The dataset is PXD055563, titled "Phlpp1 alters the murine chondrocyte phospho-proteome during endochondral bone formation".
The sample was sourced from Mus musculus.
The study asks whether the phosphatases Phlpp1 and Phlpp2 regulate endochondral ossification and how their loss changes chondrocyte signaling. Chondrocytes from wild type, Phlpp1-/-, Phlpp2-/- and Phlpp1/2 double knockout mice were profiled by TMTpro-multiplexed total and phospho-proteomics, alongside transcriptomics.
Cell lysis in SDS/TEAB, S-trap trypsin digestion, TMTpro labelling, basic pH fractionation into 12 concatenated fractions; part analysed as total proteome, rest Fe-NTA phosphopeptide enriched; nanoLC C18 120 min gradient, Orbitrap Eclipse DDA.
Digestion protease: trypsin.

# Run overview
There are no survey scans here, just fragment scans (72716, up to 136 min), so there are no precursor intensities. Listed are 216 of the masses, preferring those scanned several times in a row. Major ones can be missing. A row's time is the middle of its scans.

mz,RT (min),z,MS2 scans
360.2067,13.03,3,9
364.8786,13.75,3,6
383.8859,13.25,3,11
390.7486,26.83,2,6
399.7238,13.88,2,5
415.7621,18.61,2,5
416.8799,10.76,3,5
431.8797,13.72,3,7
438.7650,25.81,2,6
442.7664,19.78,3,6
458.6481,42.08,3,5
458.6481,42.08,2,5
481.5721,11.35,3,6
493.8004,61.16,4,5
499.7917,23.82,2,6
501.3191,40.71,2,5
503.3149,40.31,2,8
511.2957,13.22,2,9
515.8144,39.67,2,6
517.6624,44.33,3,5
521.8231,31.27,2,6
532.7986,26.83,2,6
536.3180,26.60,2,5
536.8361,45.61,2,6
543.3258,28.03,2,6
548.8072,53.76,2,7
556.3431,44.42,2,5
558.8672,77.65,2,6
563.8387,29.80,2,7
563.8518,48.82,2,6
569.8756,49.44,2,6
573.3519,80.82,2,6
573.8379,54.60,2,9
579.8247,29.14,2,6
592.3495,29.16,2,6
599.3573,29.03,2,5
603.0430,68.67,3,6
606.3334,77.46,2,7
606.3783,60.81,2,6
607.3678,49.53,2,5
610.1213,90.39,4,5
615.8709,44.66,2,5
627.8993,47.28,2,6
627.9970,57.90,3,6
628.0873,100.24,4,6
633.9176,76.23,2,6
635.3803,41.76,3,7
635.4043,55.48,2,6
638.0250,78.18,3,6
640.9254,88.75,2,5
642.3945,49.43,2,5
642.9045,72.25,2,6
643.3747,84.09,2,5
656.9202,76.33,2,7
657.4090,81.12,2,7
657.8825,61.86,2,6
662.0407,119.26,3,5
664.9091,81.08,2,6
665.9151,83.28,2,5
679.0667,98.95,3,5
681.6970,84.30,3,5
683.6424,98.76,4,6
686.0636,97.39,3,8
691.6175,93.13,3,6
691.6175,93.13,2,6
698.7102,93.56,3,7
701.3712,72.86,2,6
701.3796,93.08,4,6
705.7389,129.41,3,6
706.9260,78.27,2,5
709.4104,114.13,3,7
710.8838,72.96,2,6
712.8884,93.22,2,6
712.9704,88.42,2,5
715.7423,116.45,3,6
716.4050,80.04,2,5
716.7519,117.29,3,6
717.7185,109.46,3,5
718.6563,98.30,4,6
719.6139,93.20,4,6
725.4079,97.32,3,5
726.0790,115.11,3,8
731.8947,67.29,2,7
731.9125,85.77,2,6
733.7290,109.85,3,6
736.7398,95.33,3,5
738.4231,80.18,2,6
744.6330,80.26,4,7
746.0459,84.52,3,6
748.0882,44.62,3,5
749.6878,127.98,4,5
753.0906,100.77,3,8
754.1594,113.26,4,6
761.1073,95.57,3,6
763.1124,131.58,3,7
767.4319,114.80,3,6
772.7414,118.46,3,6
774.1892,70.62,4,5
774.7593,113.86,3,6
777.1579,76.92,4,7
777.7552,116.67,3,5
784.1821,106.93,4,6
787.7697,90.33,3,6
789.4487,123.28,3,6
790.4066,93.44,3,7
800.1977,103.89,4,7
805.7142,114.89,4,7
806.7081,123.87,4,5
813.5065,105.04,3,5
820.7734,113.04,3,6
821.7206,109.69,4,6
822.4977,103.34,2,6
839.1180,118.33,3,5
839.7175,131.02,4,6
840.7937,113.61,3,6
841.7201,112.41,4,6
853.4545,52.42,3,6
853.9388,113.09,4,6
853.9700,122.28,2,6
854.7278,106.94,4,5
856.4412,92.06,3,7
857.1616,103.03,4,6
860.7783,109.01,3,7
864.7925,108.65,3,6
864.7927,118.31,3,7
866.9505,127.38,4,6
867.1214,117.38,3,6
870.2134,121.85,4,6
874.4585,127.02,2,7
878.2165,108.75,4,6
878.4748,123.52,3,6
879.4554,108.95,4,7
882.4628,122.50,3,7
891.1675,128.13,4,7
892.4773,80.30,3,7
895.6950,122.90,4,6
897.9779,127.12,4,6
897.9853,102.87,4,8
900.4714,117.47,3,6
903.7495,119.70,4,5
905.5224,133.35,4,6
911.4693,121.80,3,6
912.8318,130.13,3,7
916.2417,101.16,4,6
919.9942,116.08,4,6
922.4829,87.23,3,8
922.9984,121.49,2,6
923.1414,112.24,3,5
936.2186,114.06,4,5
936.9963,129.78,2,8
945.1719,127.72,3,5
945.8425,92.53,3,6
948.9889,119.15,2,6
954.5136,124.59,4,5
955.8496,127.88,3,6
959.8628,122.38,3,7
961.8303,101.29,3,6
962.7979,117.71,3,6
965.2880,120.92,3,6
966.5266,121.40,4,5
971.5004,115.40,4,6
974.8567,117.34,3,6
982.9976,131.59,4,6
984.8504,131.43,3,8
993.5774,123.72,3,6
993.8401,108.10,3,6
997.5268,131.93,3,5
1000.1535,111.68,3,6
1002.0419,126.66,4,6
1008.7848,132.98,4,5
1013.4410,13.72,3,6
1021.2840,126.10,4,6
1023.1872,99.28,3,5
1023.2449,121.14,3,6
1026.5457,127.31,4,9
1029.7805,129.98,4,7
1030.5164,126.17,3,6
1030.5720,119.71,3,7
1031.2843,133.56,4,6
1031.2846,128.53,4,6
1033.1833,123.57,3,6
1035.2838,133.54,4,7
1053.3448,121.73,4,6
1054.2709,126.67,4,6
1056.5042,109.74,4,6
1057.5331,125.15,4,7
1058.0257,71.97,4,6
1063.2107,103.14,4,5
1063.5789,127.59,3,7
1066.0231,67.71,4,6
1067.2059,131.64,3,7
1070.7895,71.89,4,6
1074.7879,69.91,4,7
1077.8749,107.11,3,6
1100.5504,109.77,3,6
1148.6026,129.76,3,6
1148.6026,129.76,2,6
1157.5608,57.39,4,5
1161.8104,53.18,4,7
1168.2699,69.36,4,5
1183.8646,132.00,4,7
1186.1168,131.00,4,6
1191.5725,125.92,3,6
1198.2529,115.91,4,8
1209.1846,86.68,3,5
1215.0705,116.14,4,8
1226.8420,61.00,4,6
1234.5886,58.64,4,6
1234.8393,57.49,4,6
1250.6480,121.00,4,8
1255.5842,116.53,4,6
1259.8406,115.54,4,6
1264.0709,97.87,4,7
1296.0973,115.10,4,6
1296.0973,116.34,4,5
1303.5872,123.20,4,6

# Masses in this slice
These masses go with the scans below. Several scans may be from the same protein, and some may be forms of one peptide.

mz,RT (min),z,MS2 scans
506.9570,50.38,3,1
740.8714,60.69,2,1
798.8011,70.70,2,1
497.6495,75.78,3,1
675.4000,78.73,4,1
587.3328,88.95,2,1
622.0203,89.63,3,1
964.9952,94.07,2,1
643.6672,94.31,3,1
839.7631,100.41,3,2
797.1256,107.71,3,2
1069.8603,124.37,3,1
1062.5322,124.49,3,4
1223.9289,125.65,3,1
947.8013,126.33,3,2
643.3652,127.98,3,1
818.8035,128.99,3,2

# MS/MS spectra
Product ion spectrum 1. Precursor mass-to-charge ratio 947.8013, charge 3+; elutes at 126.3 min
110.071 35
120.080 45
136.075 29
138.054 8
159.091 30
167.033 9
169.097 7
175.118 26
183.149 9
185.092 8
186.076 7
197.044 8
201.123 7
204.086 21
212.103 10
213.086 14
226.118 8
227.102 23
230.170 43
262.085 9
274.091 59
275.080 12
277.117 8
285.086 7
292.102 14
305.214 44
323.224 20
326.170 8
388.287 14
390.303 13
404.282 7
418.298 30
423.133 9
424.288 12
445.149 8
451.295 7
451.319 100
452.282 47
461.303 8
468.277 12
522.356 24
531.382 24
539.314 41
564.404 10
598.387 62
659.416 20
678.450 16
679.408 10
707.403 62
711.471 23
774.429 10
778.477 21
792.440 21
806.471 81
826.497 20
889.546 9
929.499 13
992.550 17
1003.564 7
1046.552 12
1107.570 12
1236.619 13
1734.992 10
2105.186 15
Suggested sequence: [TMTpro]-FSPAVWDETC[Carbamidomethyl]NC[Carbamidomethyl]MLDIFK[TMTpro] (prob. 99%)
From: Brefeldin A-inhibited guanine nucleotide-exchange protein 2 (Arfgef2, A2A5R2)
Peaks accounted for: 120.08 = imm. F; 159.09 = imm. W; 169.10 = PA internal; 185.09 = SP internal; 262.09 = TC[Carbamidomethyl] internal; 275.08 = C[Carbamidomethyl]N internal; 305.21 = intact tag; 424.29 = a1+; 451.32 = y1+; 452.28 = b1+; 539.31 = b2+; 598.39 = y2+; 679.41 = a4+; 707.40 = b4+; 711.47 = y3+; 778.48 = a5+; 806.47 = b5+; 826.50 = y4+; 992.55 = b6+; 1107.57 = b7+; 1236.62 = b8+

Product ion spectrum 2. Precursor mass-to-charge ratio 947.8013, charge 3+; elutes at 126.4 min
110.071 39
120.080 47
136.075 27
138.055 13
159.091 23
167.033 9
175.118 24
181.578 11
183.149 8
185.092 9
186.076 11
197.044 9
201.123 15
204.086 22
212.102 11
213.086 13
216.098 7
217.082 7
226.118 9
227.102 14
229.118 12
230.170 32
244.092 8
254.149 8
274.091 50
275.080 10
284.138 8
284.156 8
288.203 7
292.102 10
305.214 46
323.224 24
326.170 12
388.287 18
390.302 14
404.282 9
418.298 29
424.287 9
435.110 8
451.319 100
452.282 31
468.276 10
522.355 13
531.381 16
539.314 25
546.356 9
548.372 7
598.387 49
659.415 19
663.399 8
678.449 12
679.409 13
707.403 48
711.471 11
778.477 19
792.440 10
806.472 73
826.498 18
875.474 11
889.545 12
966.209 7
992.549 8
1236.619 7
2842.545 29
The same precursor as scan 1 and at about the same time. The peaks in common include scan 1's b4+, b5+, b6+, b8+, y1+, y2+, y3+ and y4+.
Suggested sequence: [TMTpro]-FSPAVWDETC[Carbamidomethyl]NC[Carbamidomethyl]MLDIFK[TMTpro] (prob. 99%)
From: Brefeldin A-inhibited guanine nucleotide-exchange protein 2 (Arfgef2, A2A5R2)
Peaks accounted for: 120.08 = imm. F; 159.09 = imm. W; 305.21 = intact tag; 424.29 = a1+; 435.11 = C[Carbamidomethyl]NC[Carbamidomethyl] internal; 451.32 = y1+; 452.28 = b1+; 539.31 = b2+; 598.39 = y2+; 679.41 = a4+; 707.40 = b4+; 711.47 = y3+; 778.48 = a5+; 806.47 = b5+; 826.50 = y4+; 992.55 = b6+; 1236.62 = b8+

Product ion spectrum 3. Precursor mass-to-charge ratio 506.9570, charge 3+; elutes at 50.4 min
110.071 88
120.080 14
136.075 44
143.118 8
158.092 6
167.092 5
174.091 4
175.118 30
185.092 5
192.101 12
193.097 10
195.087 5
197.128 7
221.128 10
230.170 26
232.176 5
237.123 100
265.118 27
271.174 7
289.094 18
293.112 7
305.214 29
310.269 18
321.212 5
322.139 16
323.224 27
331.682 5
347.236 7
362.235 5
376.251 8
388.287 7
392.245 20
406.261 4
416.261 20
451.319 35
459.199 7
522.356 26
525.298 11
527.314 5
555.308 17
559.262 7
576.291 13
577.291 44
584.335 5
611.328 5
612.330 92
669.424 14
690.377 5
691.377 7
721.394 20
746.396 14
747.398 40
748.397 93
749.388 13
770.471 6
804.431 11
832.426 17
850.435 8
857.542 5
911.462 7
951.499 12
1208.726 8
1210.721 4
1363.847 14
Suggested sequence: [TMTpro]-SYGHTFAK[TMTpro] (prob. 99%)
From: Brefeldin A-inhibited guanine nucleotide-exchange protein 2 (Arfgef2, A2A5R2)
Peaks accounted for: 110.07 = imm. H; 120.08 = imm. F; 136.08 = imm. Y; 305.21 = intact tag; 392.25 = b1+; 451.32 = y1+; 459.20 = YGHT internal; 522.36 = y2+; 527.31 = a2+; 555.31 = b2+; 584.34 = a3+; 612.33 = b3+; 669.42 = y3+; 721.39 = a4+; 749.39 = b4+; 770.47 = y4+; 832.43 = b5-H2O+; 850.44 = b5+

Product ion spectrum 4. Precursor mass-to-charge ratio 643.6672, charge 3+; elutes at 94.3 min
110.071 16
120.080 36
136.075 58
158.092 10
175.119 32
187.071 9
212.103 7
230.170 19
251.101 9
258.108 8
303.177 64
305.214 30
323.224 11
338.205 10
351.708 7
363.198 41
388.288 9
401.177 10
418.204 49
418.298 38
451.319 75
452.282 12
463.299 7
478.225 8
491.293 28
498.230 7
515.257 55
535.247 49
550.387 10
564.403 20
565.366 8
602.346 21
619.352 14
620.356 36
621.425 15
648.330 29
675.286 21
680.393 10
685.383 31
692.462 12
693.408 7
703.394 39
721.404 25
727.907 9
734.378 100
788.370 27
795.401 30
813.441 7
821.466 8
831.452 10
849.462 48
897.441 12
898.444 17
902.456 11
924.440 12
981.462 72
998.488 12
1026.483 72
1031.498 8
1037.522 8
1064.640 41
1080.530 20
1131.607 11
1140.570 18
Suggested sequence: [TMTpro]-LDSTQVGEFLGDSTR (prob. 99%)
From: Brefeldin A-inhibited guanine nucleotide-exchange protein 2 (Arfgef2, A2A5R2)
Peaks accounted for: 120.08 = imm. F; 158.09 = y1-NH3+; 175.12 = y1+; 305.21 = intact tag; 363.20 = y3+; 418.30 = b1+; 478.23 = y4+; 535.25 = y5+; 602.35 = b3-H2O+; 620.36 = b3+; 648.33 = y6+; 693.41 = a4+; 703.39 = b4-H2O+; 721.40 = b4+; 795.40 = y7+; 821.47 = a5+; 831.45 = b5-H2O+; 849.46 = b5+; 924.44 = y8+; 981.46 = y9+; 1080.53 = y10+

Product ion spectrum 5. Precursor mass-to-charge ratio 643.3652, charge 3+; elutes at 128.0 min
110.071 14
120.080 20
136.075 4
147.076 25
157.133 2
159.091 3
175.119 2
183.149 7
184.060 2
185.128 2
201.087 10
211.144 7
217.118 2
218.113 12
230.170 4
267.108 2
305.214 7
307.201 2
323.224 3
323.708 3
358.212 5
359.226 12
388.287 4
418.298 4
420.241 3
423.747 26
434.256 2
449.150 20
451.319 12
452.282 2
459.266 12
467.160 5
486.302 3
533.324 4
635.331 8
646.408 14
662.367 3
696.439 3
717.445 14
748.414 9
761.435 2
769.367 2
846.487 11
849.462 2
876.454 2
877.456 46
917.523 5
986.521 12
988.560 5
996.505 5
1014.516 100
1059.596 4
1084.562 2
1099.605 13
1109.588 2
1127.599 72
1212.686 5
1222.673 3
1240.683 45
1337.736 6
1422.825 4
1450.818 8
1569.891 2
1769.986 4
Suggested sequence: [TMTpro]-DNTIEHLLPLFLAQ (prob. 99%)
From: Serine/threonine-protein phosphatase 2A 65 kDa regulatory subunit A alpha isoform (Ppp2r1a, Q76MZ3)
Peaks accounted for: 110.07 = imm. H; 120.08 = imm. F; 147.08 = y1+; 157.13 = LA-CO internal; 183.15 = LP-CO internal; 185.13 = LA internal; 201.09 = y2-NH3+; 211.14 = LP internal; 218.11 = y2+; 267.11 = EH internal; 305.21 = intact tag; 358.21 = PLF internal; 420.24 = b1+; 635.33 = b3+; 748.41 = b4+; 849.46 = a5+; 877.46 = b5+; 986.52 = a6+; 996.51 = b6-H2O+; 1014.52 = b6+; 1099.61 = a7+; 1109.59 = b7-H2O+; 1127.60 = b7+; 1212.69 = a8+; 1222.67 = b8-H2O+; 1240.68 = b8+; 1337.74 = b9+; 1422.83 = a10+; 1450.82 = b10+

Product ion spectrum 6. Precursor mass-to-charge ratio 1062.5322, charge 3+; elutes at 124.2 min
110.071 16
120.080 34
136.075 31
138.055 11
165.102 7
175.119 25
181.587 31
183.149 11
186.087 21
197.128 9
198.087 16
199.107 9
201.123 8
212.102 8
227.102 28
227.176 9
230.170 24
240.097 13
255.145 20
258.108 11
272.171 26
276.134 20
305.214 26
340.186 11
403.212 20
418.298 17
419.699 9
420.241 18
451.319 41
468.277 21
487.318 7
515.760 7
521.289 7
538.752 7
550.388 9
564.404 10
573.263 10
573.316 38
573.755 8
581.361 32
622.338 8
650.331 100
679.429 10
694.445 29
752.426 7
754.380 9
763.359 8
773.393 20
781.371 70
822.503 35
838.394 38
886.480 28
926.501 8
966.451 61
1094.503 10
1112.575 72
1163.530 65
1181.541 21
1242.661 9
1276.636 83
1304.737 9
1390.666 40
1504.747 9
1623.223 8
Suggested sequence: [TMTpro]-DTEMGQQSLLFQIDYPEIAEGIMPR (prob. 99%)
From: Splicing factor 3A subunit 2 (Sf3a2, Q62203)
Peaks accounted for: 120.08 = imm. F; 136.08 = imm. Y; 175.12 = y1+; 186.09 = GQ internal; 199.11 = PE-CO internal; 201.12 = SL internal; 227.10 = PE internal; 227.18 = LL internal; 240.10 = AEG-H2O internal; 255.15 = y2-NH3+; 258.11 = AEG internal; 272.17 = y2+; 276.13 = FQ internal; 305.21 = intact tag; 340.19 = PEI internal; 403.21 = y3+; 420.24 = b1+; 521.29 = b2+; 573.32 = y5+; 622.34 = a3+; 650.33 = b3+; 763.36 = b4-H2O+; 773.39 = y7+; 781.37 = b4+; 838.39 = b5+; 886.48 = y8+; 966.45 = b6+; 1094.50 = b7+; 1112.58 = y10+; 1163.53 = b8-H2O+; 1181.54 = b8+; 1390.67 = y12+

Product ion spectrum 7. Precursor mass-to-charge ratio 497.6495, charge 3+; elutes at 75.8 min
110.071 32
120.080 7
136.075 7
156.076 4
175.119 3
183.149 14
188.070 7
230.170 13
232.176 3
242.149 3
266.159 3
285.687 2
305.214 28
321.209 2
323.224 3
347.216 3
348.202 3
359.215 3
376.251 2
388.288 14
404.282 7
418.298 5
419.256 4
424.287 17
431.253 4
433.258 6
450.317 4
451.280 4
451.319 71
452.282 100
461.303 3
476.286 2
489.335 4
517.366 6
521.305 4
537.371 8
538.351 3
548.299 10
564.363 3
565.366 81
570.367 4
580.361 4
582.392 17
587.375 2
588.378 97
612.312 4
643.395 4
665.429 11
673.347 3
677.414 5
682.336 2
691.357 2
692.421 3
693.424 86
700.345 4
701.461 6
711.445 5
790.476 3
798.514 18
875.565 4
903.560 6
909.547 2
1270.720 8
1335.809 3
Suggested sequence: [TMTpro]-FLQPIHK[TMTpro] (prob. 99%)
From: Protein transport protein Sec23B (Sec23b, Q9D662)
Peaks accounted for: 110.07 = imm. H; 120.08 = imm. F; 242.15 = LQ internal; 305.21 = intact tag; 348.20 = PIH internal; 424.29 = a1+; 451.32 = y1+; 452.28 = b1+; 537.37 = a2+; 565.37 = b2+; 570.37 = y2-H2O+; 588.38 = y2+; 665.43 = a3+; 693.42 = b3+; 701.46 = y3+; 790.48 = b4+; 798.51 = y4+; 875.57 = a5+; 903.56 = b5+; 909.55 = y5-NH3+

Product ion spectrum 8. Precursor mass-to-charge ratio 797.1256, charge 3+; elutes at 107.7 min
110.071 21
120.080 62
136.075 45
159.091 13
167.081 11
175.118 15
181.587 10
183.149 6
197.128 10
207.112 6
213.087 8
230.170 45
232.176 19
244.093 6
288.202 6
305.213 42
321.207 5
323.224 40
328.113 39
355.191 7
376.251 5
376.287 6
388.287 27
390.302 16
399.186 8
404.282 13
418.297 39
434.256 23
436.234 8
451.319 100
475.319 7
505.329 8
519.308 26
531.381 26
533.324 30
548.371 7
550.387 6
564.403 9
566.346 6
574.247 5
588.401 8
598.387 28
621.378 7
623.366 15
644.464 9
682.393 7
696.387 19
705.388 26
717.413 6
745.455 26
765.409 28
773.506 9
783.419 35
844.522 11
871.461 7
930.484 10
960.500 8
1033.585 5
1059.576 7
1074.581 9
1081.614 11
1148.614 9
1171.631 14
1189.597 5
Suggested sequence: [TMTpro]-LLIEMEDWK[TMTpro]GDK[TMTpro] (prob. 99%)
From: Fibrinogen beta chain (Fgb, Q8K0E8)
Peaks accounted for: 159.09 = imm. W; 305.21 = intact tag; 390.30 = a1+; 418.30 = b1+; 451.32 = y1+; 531.38 = b2+; 566.35 = y2+; 621.38 = y5++; 623.37 = y3+; 644.46 = b3+; 773.51 = b4+; 1033.59 = b6+; 1148.61 = b7+

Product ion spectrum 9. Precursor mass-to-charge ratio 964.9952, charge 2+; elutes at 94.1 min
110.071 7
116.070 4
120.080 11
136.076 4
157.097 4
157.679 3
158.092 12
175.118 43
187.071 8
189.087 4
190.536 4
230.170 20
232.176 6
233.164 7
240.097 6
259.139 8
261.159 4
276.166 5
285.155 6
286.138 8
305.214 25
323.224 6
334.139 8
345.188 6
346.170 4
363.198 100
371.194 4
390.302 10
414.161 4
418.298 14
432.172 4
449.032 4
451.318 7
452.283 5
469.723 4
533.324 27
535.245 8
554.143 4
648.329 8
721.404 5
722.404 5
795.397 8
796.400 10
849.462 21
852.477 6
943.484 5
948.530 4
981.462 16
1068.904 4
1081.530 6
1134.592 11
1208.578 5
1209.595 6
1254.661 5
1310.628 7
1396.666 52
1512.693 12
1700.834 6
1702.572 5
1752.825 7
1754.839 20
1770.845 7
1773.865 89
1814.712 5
Same neutral mass as scan 4, in a different charge state and at about the same time. The peaks in common include that scan's b4+, b5+, y1+, y3+, y5+, y6+, y7+ and y9+.
Suggested sequence: [TMTpro]-LDSTQVGEFLGDSTR (prob. 99%)
From: Brefeldin A-inhibited guanine nucleotide-exchange protein 2 (Arfgef2, A2A5R2)
Peaks accounted for: 120.08 = imm. F; 157.10 = VG internal; 158.09 = y1-NH3+; 175.12 = y1+; 187.07 = GE internal; 189.09 = ST internal; 233.16 = FL-CO internal; 259.14 = y2-NH3+; 261.16 = FL internal; 276.17 = y2+; 285.16 = QVG internal; 286.14 = VGE internal; 305.21 = intact tag; 334.14 = GEF internal; 345.19 = y3-H2O+; 346.17 = y3-NH3+; 363.20 = y3+; 390.30 = a1+; 418.30 = b1+; 432.17 = DSTQ internal; 533.32 = b2+; 535.25 = y5+; 648.33 = y6+; 721.40 = b4+; 795.40 = y7+; 849.46 = b5+; 948.53 = b6+; 981.46 = y9+; 1134.59 = b8+; 1208.58 = y11+; 1396.67 = y13+

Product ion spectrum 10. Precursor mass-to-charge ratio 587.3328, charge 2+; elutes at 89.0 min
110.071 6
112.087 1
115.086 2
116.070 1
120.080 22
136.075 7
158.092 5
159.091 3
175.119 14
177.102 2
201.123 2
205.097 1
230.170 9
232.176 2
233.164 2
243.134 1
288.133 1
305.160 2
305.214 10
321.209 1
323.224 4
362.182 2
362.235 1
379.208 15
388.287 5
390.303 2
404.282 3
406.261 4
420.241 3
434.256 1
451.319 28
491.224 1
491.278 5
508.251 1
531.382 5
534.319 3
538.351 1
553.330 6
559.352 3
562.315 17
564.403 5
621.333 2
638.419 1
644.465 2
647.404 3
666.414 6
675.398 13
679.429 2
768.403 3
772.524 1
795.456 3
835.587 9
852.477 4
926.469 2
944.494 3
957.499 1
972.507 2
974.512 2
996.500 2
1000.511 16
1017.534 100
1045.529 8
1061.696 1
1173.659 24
Suggested sequence: [TMTpro]-TFLEGFR (prob. 99%)
From: Brefeldin A-inhibited guanine nucleotide-exchange protein 2 (Arfgef2, A2A5R2)
Peaks accounted for: 112.09 = imm. R-NH3; 120.08 = imm. F; 158.09 = y1-NH3+; 175.12 = y1+; 305.16 = y2-NH3+; 305.21 = intact tag; 362.18 = y3-NH3+; 379.21 = y3+; 406.26 = b1+; 491.22 = y4-NH3+; 508.25 = y4+; 553.33 = b2+; 621.33 = y5+; 638.42 = a3+; 666.41 = b3+; 768.40 = y6+; 795.46 = b4+; 852.48 = b5+; 1173.66 = parent+

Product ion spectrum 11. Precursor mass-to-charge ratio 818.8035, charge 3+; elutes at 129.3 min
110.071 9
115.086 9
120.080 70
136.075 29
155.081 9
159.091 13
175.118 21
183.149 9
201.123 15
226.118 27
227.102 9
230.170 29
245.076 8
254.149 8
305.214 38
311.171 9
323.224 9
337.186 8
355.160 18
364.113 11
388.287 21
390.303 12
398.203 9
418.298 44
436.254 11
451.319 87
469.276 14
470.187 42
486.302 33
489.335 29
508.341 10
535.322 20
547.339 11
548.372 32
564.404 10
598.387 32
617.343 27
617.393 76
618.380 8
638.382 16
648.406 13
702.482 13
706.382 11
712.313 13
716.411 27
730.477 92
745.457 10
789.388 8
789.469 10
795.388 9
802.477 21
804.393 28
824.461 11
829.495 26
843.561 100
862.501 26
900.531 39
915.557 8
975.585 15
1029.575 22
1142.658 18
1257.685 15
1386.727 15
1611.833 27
Suggested sequence: [TMTpro]-IAQLLPQEDLEALVMPTLR (prob. 99%)
From: Serine/threonine-protein phosphatase 2A 65 kDa regulatory subunit A alpha isoform (Ppp2r1a, Q76MZ3)
Peaks accounted for: 175.12 = y1+; 226.12 = PQ internal; 245.08 = ED internal; 305.21 = intact tag; 355.16 = PQE internal; 390.30 = a1+; 418.30 = b1+; 469.28 = y4-NH3+; 470.19 = PQED internal; 486.30 = y4+; 489.34 = b2+; 617.34 = y5+; 617.39 = b3+; 702.48 = a4+; 712.31 = PQEDLE internal; 716.41 = y6+; 730.48 = b4+; 829.50 = y7+; 843.56 = b5+; 900.53 = y8+; 1029.58 = y9+; 1142.66 = y10+; 1257.69 = y11+; 1386.73 = y12+; 1611.83 = y14+

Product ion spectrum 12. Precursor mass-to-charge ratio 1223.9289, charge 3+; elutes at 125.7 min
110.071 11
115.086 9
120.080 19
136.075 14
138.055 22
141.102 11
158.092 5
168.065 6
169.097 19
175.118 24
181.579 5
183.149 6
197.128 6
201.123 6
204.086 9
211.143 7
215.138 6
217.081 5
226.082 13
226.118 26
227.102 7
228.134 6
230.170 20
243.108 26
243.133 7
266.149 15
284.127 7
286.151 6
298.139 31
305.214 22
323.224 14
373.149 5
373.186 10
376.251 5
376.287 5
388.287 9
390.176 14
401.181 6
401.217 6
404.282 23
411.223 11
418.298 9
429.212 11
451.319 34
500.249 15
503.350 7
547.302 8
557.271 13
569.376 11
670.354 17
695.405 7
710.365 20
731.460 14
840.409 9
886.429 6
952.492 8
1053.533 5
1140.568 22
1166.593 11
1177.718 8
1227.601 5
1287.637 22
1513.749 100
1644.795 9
Suggested sequence: NQFPPAYAGISEVNQPAELMPQFSTIEYMIQR (prob. 90%)
From: Protein transport protein Sec23B (Sec23b, Q9D662)
Peaks accounted for: 120.08 = imm. F; 136.08 = imm. Y; 158.09 = y1-NH3+; 175.12 = y1+; 226.08 = b2-NH3+; 243.11 = b2+; 266.15 = PPA internal; 286.15 = y2-NH3+; 298.14 = PAE internal; 373.15 = b3-NH3+; 373.19 = QFP internal; 390.18 = b3+; 411.22 = PAEL internal; 429.21 = PPAY internal; 500.25 = PPAYA internal; 547.30 = y4+; 557.27 = PPAYAG internal; 710.37 = y5+; 952.49 = y7+; 1053.53 = y8+; 1140.57 = y9+; 1287.64 = y10+

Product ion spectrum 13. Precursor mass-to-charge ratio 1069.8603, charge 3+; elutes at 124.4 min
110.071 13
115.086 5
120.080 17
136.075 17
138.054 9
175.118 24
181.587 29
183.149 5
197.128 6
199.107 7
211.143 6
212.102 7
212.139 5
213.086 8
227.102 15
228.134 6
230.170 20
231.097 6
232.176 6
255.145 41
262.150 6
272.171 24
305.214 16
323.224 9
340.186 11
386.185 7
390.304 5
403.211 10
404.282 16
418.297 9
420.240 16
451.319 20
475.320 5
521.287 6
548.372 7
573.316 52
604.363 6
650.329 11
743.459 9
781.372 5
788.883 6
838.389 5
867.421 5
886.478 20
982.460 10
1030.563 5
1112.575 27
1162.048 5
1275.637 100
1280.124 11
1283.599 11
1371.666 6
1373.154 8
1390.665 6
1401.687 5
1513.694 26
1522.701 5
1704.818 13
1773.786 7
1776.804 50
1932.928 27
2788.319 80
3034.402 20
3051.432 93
Suggested sequence: none found

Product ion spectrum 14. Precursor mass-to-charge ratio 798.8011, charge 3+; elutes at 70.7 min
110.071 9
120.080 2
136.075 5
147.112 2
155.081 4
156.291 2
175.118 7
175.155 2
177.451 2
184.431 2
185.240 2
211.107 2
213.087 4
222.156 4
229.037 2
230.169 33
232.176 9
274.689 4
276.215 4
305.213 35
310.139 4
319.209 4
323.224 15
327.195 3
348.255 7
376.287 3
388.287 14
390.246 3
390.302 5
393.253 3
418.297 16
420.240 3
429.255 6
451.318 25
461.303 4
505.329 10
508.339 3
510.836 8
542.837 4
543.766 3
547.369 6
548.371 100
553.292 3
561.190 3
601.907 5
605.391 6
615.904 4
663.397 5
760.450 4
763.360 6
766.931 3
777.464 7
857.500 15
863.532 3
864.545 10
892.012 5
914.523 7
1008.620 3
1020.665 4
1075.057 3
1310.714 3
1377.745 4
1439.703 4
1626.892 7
Suggested sequence: [TMTpro]-LSM[Oxidation]K[TMTpro]PLGEGPPDPK[TMTpro] (prob. 98%)
From: Brefeldin A-inhibited guanine nucleotide-exchange protein 2 (Arfgef2, A2A5R2)
Peaks accounted for: 155.08 = GP internal; 213.09 = PD internal; 274.69 = y2++; 305.21 = intact tag; 310.14 = PPD internal; 390.30 = a1+; 418.30 = b1+; 429.26 = y5++; 451.32 = y1+; 505.33 = b2+; 542.84 = b4++; 548.37 = y2+; 663.40 = y3+; 760.45 = y4+; 777.46 = parent-CH4SO+++; 857.50 = y5+; 914.52 = y6+; 1020.67 = b4-CH4SO+; 1310.71 = y10+

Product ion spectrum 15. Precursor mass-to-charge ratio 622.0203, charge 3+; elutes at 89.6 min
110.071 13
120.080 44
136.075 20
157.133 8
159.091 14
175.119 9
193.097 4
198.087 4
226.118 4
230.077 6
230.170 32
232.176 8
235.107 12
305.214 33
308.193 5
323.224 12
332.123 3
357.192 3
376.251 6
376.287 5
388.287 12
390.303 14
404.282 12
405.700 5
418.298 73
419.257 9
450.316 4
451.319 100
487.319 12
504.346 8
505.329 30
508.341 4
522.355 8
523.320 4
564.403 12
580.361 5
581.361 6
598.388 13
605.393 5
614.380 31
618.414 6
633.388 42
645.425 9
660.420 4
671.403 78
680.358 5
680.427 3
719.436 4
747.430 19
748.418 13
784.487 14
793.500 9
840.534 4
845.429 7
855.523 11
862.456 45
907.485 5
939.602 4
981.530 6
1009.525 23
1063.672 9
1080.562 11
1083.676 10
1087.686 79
Suggested sequence: [TMTpro]-LSQNN[Deamidated]FALGYK[TMTpro] (prob. 75%); [TMTpro]-LSQN[Deamidated]NFALGYK[TMTpro] (prob. 25%)
Too few site-determining ions to place the modification firmly.
From: Non-selective voltage-gated ion channel VDAC3 (Vdac3, Q60931)
Fragments explained for the leading candidate: 120.08 = imm. F; 136.08 = imm. Y; 230.08 = NN[Deamidated] internal; 305.21 = intact tag; 390.30 = a1+; 418.30 = b1+; 451.32 = y1+; 487.32 = b2-H2O+; 505.33 = b2+; 605.39 = a3+; 614.38 = y2+; 633.39 = b3+; 671.40 = y3+; 680.36 = y9++; 719.44 = a4+; 747.43 = b4+; 784.49 = y4+; 845.43 = b5-NH3+; 855.52 = y5+; 862.46 = b5+; 981.53 = a6+; 1009.53 = b6+; 1080.56 = b7+

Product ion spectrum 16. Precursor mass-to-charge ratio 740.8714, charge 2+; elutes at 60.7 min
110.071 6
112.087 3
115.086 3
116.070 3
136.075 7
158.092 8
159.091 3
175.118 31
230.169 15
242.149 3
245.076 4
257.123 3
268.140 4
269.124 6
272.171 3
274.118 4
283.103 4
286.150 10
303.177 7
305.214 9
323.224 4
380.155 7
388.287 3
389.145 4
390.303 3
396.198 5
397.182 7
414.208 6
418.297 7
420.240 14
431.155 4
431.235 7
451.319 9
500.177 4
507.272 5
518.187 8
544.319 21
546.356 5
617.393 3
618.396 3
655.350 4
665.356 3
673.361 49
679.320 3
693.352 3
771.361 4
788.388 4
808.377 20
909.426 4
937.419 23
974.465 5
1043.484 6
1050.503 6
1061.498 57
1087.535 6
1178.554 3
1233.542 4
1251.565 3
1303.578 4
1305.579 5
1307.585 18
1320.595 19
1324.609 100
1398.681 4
Suggested sequence: [TMTpro]-DSWDEIQQR (prob. 99%)
From: Brefeldin A-inhibited guanine nucleotide-exchange protein 2 (Arfgef2, A2A5R2)
Peaks accounted for: 112.09 = imm. R-NH3; 158.09 = y1-NH3+; 159.09 = imm. W; 175.12 = y1+; 242.15 = IQ internal; 245.08 = DE internal; 257.12 = QQ internal; 274.12 = SW internal; 286.15 = y2-NH3+; 303.18 = y2+; 305.21 = intact tag; 389.15 = SWD internal; 414.21 = y3-NH3+; 420.24 = b1+; 431.16 = WDE internal; 431.24 = y3+; 507.27 = b2+; 518.19 = SWDE internal; 544.32 = y4+; 655.35 = y5-H2O+; 665.36 = a3+; 673.36 = y5+; 693.35 = b3+; 771.36 = y6-NH3+; 788.39 = y6+; 808.38 = b4+; 909.43 = a5+; 937.42 = b5+; 974.47 = y7+; 1043.48 = y8-H2O+; 1050.50 = b6+; 1061.50 = y8+; 1178.55 = b7+

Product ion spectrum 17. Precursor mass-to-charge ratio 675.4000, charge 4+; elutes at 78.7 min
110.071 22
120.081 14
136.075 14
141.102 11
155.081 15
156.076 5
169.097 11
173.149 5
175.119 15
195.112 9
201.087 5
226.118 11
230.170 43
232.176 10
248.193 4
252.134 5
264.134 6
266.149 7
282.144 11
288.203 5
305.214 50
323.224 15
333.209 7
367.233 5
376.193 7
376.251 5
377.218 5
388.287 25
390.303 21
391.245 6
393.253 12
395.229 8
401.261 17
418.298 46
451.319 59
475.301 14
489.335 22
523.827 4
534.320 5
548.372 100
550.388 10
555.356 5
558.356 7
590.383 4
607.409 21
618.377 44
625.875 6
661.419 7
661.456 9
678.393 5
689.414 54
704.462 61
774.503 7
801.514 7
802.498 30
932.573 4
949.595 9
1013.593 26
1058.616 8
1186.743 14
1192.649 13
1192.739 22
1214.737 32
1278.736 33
Suggested sequence: [TMTpro]-M[Oxidation]EK[TMTpro]PPAPPSLPAGPPGVK[TMTpro] (prob. 90%)
From: Splicing factor 3A subunit 2 (Sf3a2, Q62203)
Peaks accounted for: 226.12 = PAG internal; 252.13 = GPP internal; 264.13 = PPS-H2O internal; 266.15 = PPA internal; 282.14 = PPS internal; 305.21 = intact tag; 395.23 = PPSL internal; 401.26 = y5++; 451.32 = y1+; 550.39 = y2+; 590.38 = y3-NH3+; 607.41 = y3+; 704.46 = y4+; 801.51 = y5+; 949.60 = b3-CH4SO+; 1013.59 = b3+; 1214.74 = b6-CH4SO+; 1278.74 = b6+

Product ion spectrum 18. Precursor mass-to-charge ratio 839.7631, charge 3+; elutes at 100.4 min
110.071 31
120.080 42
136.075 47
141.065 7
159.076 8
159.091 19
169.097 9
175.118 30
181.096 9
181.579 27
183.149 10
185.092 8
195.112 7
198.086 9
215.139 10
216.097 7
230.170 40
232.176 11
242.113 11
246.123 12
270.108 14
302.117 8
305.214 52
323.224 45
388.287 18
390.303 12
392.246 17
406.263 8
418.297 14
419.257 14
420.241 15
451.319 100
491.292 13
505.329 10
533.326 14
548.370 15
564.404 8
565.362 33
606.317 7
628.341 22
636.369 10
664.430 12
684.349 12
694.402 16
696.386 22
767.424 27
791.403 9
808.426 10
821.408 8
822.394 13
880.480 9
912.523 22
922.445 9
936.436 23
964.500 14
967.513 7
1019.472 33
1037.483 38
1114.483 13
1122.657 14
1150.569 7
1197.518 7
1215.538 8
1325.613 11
Suggested sequence: [TMTpro]-WN[Deamidated]TDNTLGTEISWENK[TMTpro] (prob. 90%); [TMTpro]-WNTDN[Deamidated]TLGTEISWENK[TMTpro] (prob. 5%)
Too few site-determining ions to place the modification firmly.
From: Non-selective voltage-gated ion channel VDAC3 (Vdac3, Q60931)
Fragments explained for the leading candidate: 159.09 = imm. W; 305.21 = intact tag; 451.32 = y1+; 491.29 = b1+; 565.36 = y2+; 606.32 = b2+; 694.40 = y3+; 822.39 = b4+; 880.48 = y4+; 936.44 = b5+; 967.51 = y5+; 1019.47 = b6-H2O+; 1037.48 = b6+; 1150.57 = b7+

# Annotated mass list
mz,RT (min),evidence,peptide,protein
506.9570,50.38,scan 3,[TMTpro]-SYGHTFAK[TMTpro],Arfgef2
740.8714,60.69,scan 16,[TMTpro]-DSWDEIQQR,Arfgef2
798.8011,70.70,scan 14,[TMTpro]-LSM[Oxidation]K[TMTpro]PLGEGPPDPK[TMTpro],Arfgef2
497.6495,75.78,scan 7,[TMTpro]-FLQPIHK[TMTpro],Sec23b
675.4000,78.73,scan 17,[TMTpro]-M[Oxidation]EK[TMTpro]PPAPPSLPAGPPGVK[TMTpro],Sf3a2
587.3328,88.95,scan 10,[TMTpro]-TFLEGFR,Arfgef2
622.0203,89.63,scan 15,[TMTpro]-LSQNN[Deamidated]FALGYK[TMTpro] (site uncertain),Vdac3
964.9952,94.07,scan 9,[TMTpro]-LDSTQVGEFLGDSTR,Arfgef2
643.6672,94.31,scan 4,[TMTpro]-LDSTQVGEFLGDSTR,Arfgef2
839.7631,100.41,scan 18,[TMTpro]-WN[Deamidated]TDNTLGTEISWENK[TMTpro] (site uncertain),Vdac3
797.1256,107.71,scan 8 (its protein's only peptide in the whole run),[TMTpro]-LLIEMEDWK[TMTpro]GDK[TMTpro],Fgb (rests on one peptide)
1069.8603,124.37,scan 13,no label,-
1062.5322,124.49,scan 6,[TMTpro]-DTEMGQQSLLFQIDYPEIAEGIMPR,Sf3a2
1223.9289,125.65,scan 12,NQFPPAYAGISEVNQPAELMPQFSTIEYMIQR,Sec23b
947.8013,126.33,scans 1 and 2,[TMTpro]-FSPAVWDETC[Carbamidomethyl]NC[Carbamidomethyl]MLDIFK[TMTpro],Arfgef2
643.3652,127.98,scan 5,[TMTpro]-DNTIEHLLPLFLAQ,Ppp2r1a
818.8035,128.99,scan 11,[TMTpro]-IAQLLPQEDLEALVMPTLR,Ppp2r1a

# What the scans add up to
- Scans 1, 2, 3, 4, 9, 10, 14 and 16: 6 peptides of Brefeldin A-inhibited guanine nucleotide-exchange protein 2 (Arfgef2, A2A5R2). These scans cover residues 391-404, 695-709, 735-741, 1368-1375, 1469-1486 and 1684-1692 of its 1792 residues.
- Scans 5 and 11: 2 peptides of Serine/threonine-protein phosphatase 2A 65 kDa regulatory subunit A alpha isoform (Ppp2r1a, Q76MZ3). These scans cover residues 231-249 and 359-372 of its 589 residues.
- Scans 6 and 17: 2 peptides of Splicing factor 3A subunit 2 (Sf3a2, Q62203). These scans cover residues 124-148 and 204-221 of its 475 residues.
- Scans 7 and 12: 2 peptides of Protein transport protein Sec23B (Sec23b, Q9D662). These scans cover residues 92-123 and 231-237 of its 767 residues.
- Scans 15 and 18: 2 peptides of Non-selective voltage-gated ion channel VDAC3 (Vdac3, Q60931). These scans cover residues 75-90 and 164-174 of its 283 residues.